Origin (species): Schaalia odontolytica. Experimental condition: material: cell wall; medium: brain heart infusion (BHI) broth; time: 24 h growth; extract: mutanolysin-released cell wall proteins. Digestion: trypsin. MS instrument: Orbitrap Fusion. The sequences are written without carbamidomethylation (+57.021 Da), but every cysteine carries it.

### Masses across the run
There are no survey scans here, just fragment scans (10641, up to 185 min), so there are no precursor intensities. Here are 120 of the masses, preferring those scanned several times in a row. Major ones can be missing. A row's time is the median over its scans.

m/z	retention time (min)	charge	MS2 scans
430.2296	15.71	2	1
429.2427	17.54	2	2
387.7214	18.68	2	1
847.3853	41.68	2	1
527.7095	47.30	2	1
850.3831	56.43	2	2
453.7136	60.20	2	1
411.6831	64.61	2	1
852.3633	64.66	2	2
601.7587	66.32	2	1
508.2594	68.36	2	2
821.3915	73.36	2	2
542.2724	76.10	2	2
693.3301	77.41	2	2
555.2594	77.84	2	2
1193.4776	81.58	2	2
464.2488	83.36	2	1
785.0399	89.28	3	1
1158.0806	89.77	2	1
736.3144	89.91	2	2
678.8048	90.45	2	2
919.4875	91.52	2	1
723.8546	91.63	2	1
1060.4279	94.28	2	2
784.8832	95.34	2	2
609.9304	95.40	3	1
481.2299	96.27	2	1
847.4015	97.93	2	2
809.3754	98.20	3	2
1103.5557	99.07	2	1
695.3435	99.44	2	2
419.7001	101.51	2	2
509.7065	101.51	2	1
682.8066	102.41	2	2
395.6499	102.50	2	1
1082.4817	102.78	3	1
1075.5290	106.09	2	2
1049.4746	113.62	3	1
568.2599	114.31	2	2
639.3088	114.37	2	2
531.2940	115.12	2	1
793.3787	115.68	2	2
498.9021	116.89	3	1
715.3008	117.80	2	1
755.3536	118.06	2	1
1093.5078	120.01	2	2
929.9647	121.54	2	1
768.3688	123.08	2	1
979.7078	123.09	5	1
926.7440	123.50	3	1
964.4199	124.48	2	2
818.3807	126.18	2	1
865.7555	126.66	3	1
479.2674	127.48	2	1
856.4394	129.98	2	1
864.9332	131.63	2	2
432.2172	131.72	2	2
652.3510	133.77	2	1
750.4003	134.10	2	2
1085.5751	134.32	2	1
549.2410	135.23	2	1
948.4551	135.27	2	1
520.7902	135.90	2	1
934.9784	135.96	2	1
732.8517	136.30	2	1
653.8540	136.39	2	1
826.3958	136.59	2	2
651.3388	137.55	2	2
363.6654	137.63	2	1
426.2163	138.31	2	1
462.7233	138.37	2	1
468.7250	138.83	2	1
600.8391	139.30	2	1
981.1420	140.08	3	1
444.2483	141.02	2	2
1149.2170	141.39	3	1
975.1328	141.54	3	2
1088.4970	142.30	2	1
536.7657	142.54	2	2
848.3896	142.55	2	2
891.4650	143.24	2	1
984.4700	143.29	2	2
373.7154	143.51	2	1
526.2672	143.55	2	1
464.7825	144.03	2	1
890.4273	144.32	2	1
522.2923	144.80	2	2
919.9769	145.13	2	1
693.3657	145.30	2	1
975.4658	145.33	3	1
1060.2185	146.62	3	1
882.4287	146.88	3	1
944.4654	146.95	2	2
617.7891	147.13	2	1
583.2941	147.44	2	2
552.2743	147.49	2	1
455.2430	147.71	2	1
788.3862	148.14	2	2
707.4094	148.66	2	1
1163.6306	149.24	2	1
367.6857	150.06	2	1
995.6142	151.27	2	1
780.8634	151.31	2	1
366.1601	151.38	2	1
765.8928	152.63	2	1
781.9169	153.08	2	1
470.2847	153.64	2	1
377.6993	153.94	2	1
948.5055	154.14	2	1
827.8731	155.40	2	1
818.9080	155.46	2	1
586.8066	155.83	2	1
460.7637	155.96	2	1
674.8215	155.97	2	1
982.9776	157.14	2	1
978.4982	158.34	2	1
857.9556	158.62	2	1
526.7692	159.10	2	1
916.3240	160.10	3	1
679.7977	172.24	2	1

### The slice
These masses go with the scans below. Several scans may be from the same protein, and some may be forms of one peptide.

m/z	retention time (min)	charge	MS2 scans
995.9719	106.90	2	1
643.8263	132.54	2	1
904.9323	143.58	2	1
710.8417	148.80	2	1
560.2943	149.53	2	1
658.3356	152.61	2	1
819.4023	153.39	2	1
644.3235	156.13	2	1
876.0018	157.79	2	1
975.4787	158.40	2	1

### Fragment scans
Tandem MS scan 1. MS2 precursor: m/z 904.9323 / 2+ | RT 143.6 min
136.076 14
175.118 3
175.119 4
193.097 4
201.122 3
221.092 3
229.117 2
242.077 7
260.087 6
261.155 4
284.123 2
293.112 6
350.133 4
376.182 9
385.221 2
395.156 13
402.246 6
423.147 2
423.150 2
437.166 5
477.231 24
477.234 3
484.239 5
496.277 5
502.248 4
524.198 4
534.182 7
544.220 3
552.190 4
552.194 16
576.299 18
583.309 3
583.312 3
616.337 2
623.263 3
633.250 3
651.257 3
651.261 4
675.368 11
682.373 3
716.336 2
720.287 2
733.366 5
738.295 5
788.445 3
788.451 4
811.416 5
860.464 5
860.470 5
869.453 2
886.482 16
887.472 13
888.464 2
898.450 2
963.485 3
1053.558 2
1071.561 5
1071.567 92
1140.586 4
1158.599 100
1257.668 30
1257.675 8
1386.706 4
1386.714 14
Assigned peaks: 136.076 -> imm(Y), 193.097 -> internal GY-CO, 201.122 -> internal VT, 221.092 -> internal GY, 229.117 -> internal EV, 242.077 -> b3-H2O, 260.087 -> b3, 261.155 -> y3, 284.123 -> internal PAD, 293.112 -> internal YE, 350.133 -> internal GYE, 376.182 -> y4, 395.156 -> a4, 423.150 -> b4, 437.166 -> internal SGYE, 477.231 -> y5, 496.277 -> internal PADIV, 524.198 -> a5, 534.182 -> b5-H2O, 552.194 -> b5, 576.299 -> y6, 623.263 -> a6, 633.250 -> b6-H2O, 651.261 -> b6, 675.368 -> y7, 720.287 -> b7-H2O, 738.295 -> b7, 788.451 -> y8, 1053.558 -> y11-H2O, 1071.567 -> y11, 1140.586 -> y12-H2O, 1158.599 -> y12, 1257.668 -> y13, 1386.714 -> y14
Best candidate: DSGYEVSPADIVVTN(deam)GGK
ID confidence: 99%
Source protein: Aminotransferase (APY09_04695, A0A0V8RZY4)

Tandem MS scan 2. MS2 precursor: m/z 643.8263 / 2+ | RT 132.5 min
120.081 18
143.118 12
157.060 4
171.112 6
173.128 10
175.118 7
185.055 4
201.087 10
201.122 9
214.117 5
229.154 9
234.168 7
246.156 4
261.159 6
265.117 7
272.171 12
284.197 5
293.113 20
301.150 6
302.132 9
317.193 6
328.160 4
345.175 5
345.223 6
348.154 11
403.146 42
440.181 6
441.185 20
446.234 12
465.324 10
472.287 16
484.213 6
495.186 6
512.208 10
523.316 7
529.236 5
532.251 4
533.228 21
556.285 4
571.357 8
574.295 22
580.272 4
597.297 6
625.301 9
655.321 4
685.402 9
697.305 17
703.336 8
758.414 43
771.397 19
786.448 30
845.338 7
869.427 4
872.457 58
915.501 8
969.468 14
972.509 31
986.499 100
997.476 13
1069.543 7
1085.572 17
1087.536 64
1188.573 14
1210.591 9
Assigned peaks: 175.118 -> y1, 185.055 -> b2-NH3, 246.156 -> y2, 301.150 -> b3, 317.193 -> y3, 328.160 -> internal NVN, 446.234 -> y4, 512.208 -> b5-NH3, 529.236 -> b5, 556.285 -> y5-H2O, 574.295 -> y5, 758.414 -> y7, 872.457 -> y8, 969.468 -> y9-NH3, 986.499 -> y9, 1085.572 -> y10
Best candidate: SNVNNIAQEAAR
ID confidence: 99%
Source protein: Aminotransferase (APY09_04695, A0A0V8RZY4)

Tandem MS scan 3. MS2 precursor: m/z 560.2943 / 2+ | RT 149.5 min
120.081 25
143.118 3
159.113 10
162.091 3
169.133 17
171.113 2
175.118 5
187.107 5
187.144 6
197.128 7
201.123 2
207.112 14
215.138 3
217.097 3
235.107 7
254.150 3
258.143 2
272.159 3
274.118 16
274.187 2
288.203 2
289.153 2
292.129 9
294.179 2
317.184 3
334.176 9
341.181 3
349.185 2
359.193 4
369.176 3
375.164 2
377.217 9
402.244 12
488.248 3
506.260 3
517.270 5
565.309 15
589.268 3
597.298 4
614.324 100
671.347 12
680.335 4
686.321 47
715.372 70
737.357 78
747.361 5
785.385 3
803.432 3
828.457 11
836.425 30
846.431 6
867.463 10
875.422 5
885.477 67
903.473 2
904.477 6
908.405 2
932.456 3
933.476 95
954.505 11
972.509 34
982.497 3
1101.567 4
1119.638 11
Assigned peaks: 120.081 -> imm(F), 143.118 -> internal GL-CO, 171.113 -> internal GL, 175.118 -> y1, 187.144 -> internal LT-CO, 197.128 -> internal LT-H2O, 207.112 -> a2, 215.138 -> internal LT, 217.097 -> b2-H2O, 235.107 -> b2, 254.150 -> internal GLT-H2O, 258.143 -> internal SGL, 272.159 -> internal GLT, 274.118 -> b3-H2O, 274.187 -> y2, 292.129 -> b3, 349.185 -> y6-H2O^2+, 359.193 -> internal SGLT, 402.244 -> y3, 488.248 -> b5-H2O, 506.260 -> b5, 517.270 -> y4, 597.298 -> y5-NH3, 614.324 -> y5, 715.372 -> y6, 828.457 -> y7, 867.463 -> y8-H2O, 885.477 -> y8, 954.505 -> y9-H2O, 972.509 -> y9
Best candidate: FSGLTPDQVR
ID confidence: 99%
Source protein: Glutamine amidotransferase (APY09_05715, A0A0V8RT96)

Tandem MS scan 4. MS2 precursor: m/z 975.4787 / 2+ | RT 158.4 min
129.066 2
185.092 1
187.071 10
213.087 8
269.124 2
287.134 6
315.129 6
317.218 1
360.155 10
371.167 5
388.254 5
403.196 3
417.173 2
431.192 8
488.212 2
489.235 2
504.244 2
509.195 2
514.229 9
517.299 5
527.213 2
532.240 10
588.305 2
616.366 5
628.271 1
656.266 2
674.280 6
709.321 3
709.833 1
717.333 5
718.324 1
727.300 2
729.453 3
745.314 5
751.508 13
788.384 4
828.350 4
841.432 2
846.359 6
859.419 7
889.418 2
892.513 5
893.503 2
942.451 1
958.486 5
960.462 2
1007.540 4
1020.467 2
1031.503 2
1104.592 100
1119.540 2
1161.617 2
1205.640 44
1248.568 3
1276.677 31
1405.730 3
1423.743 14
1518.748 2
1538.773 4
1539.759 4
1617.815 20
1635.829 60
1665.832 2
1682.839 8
Assigned peaks: 129.066 -> b2, 185.092 -> internal PD-CO, 187.071 -> internal GE, 213.087 -> internal PD, 287.134 -> a4, 315.129 -> b4, 317.218 -> y3, 360.155 -> internal PDF, 388.254 -> y4, 431.192 -> internal PDFA, 489.235 -> internal PDYI, 509.195 -> b6-H2O, 517.299 -> y5, 527.213 -> b6, 532.240 -> internal PDFAT, 588.305 -> internal PDYIV, 616.366 -> y6, 656.266 -> b7-H2O, 674.280 -> b7, 727.300 -> b8-H2O, 729.453 -> y7, 745.314 -> b8, 828.350 -> b9-H2O, 846.359 -> b9, 892.513 -> y8, 1007.540 -> y9, 1104.592 -> y10, 1205.640 -> y11, 1276.677 -> y12, 1405.730 -> y13-H2O, 1423.743 -> y13, 1538.773 -> y14, 1617.815 -> y15-H2O, 1635.829 -> y15
Best candidate: GAGEPDFATPDYIVEAAVK
ID confidence: 99%
Source protein: Aminotransferase (APY09_04695, A0A0V8RZY4)

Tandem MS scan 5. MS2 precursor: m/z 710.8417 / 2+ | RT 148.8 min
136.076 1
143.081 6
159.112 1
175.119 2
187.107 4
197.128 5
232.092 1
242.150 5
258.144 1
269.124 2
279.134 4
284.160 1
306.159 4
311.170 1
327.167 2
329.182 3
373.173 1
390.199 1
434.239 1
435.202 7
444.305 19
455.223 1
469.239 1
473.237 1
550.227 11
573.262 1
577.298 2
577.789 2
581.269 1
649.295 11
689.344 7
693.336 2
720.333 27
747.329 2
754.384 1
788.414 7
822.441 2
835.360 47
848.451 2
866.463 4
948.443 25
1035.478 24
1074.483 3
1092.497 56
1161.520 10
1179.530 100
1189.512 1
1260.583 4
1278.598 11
Assigned peaks: 143.081 -> b2, 159.112 -> internal VS-CO, 175.119 -> y1, 187.107 -> internal VS, 232.092 -> internal SGS, 242.150 -> b3, 258.144 -> internal AVS, 306.159 -> y2, 311.170 -> b4-H2O, 329.182 -> b4, 373.173 -> internal GSLD, 435.202 -> y3, 455.223 -> b6-H2O, 473.237 -> b6, 550.227 -> y4, 581.269 -> y11-H2O^2+, 649.295 -> y5, 720.333 -> y6, 835.360 -> y7, 948.443 -> y8, 1035.478 -> y9, 1074.483 -> y10-H2O, 1092.497 -> y10, 1161.520 -> y11-H2O, 1179.530 -> y11, 1260.583 -> y12-H2O, 1278.598 -> y12
Best candidate: AAVSGSLDAVDEMR
ID confidence: 99%
Source protein: Aminotransferase (APY09_04695, A0A0V8RZY4)

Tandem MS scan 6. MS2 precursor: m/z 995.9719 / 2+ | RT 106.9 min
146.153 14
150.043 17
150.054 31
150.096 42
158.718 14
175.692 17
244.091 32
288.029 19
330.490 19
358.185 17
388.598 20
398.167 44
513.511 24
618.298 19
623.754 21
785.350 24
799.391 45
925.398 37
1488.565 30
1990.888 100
Assigned peaks: none made
Best candidate: unknown

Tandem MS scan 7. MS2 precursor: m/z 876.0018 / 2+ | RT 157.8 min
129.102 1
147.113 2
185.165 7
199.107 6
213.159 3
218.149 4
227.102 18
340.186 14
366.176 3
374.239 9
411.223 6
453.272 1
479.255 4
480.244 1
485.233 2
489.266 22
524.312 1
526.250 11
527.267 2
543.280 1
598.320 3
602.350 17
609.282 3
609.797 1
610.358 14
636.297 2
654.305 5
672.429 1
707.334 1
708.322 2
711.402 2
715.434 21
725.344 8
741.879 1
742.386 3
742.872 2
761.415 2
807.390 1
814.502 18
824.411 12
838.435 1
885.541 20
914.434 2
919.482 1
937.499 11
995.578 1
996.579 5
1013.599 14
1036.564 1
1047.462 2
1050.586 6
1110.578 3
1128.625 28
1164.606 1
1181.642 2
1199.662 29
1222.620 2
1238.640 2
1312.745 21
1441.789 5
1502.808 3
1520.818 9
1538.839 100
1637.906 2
Assigned peaks: 129.102 -> y1-H2O, 147.113 -> y1, 185.165 -> a2, 199.107 -> internal PE-CO, 213.159 -> b2, 218.149 -> y2, 227.102 -> internal PE, 340.186 -> internal PEL, 374.239 -> y4, 411.223 -> internal PELA, 489.266 -> y5, 526.250 -> internal PELAD, 602.350 -> y6, 654.305 -> internal PELADQ, 715.434 -> y7, 761.415 -> y15-NH3^2+, 814.502 -> y8, 885.541 -> y9, 919.482 -> b9-H2O, 937.499 -> b9, 996.579 -> y10-NH3, 1013.599 -> y10, 1036.564 -> b10, 1128.625 -> y11, 1181.642 -> y12-H2O, 1199.662 -> y12, 1312.745 -> y13, 1441.789 -> y14, 1520.818 -> y15-H2O, 1538.839 -> y15, 1637.906 -> y16
Best candidate: LVPELADQAVILN(deam)GVAK
ID confidence: 99%
Source protein: Aminotransferase (APY09_04695, A0A0V8RZY4)

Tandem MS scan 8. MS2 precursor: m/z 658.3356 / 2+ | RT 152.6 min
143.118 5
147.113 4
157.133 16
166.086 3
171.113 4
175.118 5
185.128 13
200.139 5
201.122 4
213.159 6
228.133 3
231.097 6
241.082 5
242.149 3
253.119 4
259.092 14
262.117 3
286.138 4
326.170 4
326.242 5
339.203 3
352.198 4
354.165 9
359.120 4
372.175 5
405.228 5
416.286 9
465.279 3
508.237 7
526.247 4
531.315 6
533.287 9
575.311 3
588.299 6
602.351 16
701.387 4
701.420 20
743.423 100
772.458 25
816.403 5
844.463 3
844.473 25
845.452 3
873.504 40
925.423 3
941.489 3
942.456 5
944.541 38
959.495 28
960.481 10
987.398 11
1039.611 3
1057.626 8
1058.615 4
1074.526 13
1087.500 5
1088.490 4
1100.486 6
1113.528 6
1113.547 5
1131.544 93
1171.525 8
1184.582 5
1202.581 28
Assigned peaks: 157.133 -> a2, 175.118 -> y1, 185.128 -> b2, 242.149 -> b3, 339.203 -> internal PIQ, 359.120 -> internal AGDD, 405.228 -> y3, 533.287 -> y4, 743.423 -> y6, 844.473 -> y7, 941.489 -> y8-H2O, 959.495 -> y8, 1074.526 -> y9, 1113.528 -> y10-H2O, 1131.544 -> y10, 1184.582 -> y11-H2O, 1202.581 -> y11
Best candidate: LAGDDTPIQMVR
ID confidence: 99%
Source protein: Glutamine amidotransferase (APY09_05715, A0A0V8RT96)

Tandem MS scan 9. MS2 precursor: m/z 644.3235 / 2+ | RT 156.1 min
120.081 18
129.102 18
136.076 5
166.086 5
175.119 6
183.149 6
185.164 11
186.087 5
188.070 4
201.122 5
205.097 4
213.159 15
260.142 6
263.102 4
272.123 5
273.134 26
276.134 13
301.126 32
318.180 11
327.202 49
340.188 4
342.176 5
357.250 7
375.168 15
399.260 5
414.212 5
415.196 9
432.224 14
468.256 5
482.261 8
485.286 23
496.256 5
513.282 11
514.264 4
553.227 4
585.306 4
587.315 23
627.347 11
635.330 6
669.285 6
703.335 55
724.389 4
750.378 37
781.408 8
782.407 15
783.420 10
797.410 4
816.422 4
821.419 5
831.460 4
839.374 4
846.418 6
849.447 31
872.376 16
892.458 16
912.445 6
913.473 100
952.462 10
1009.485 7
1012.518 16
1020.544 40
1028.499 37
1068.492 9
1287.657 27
Assigned peaks: 120.081 -> imm(F), 136.076 -> imm(Y), 175.119 -> y1, 276.134 -> b3, 587.315 -> y5, 750.378 -> y6, 849.447 -> y7, 1012.518 -> y8
Best candidate: GAFYVYPSVER
ID confidence: 95%
Source protein: Aminotransferase (APY09_04695, A0A0V8RZY4)
Probable co-eluting peptide: MKDPLPAGTSDR/2 at m/z 644.32, with 260.142 -> b2, 375.168 -> b3, 585.306 -> b5, 703.335 -> y7, 816.422 -> y8, 913.473 -> y9, 1028.499 -> y10

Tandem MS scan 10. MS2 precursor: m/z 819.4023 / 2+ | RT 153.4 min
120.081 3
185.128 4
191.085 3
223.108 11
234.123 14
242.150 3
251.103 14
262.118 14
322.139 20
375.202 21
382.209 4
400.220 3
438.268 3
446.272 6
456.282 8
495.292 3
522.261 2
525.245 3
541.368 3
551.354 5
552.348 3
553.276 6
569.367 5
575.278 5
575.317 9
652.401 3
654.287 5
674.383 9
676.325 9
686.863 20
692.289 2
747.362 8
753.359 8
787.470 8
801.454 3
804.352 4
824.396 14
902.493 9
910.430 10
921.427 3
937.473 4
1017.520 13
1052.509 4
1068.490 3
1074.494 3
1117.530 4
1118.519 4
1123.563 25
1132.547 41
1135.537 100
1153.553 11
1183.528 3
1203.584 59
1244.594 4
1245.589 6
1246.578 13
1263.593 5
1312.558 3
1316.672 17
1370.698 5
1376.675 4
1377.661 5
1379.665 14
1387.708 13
Assigned peaks: 223.108 -> a2, 251.103 -> b2, 322.139 -> b3, 446.272 -> y4, 575.317 -> y5, 674.383 -> y6, 787.470 -> y7, 902.493 -> y8, 1017.520 -> y9, 1132.547 -> y10, 1203.584 -> y11, 1316.672 -> y12, 1387.708 -> y13
Best candidate: SYALADDDLVEGITR
ID confidence: 99%
Source protein: Aminotransferase (APY09_04695, A0A0V8RZY4)

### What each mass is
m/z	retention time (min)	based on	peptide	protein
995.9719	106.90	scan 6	unassigned	-
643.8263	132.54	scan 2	SNVNNIAQEAAR	Aminotransferase (A0A0V8RZY4)
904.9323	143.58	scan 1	DSGYEVSPADIVVTN(deam)GGK	Aminotransferase (A0A0V8RZY4)
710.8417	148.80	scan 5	AAVSGSLDAVDEMR	Aminotransferase (A0A0V8RZY4)
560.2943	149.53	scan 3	FSGLTPDQVR	Glutamine amidotransferase (A0A0V8RT96)
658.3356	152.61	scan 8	LAGDDTPIQMVR	Glutamine amidotransferase (A0A0V8RT96)
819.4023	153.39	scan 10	SYALADDDLVEGITR	Aminotransferase (A0A0V8RZY4)
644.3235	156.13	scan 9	GAFYVYPSVER	Aminotransferase (A0A0V8RZY4)
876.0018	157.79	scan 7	LVPELADQAVILN(deam)GVAK	Aminotransferase (A0A0V8RZY4)
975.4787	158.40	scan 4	GAGEPDFATPDYIVEAAVK	Aminotransferase (A0A0V8RZY4)

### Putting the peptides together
- Scans 1, 2, 4, 5, 7, 9 and 10: 7 peptides of Aminotransferase (APY09_04695, A0A0V8RZY4). These scans cover residues 42-60, 90-107, 228-244, 275-300, 327-337 and 381-395 of its 401 residues.
- Scans 3 and 8: 2 peptides of Glutamine amidotransferase (APY09_05715, A0A0V8RT96). These scans cover residues 27-36 and 167-178 of its 242 residues.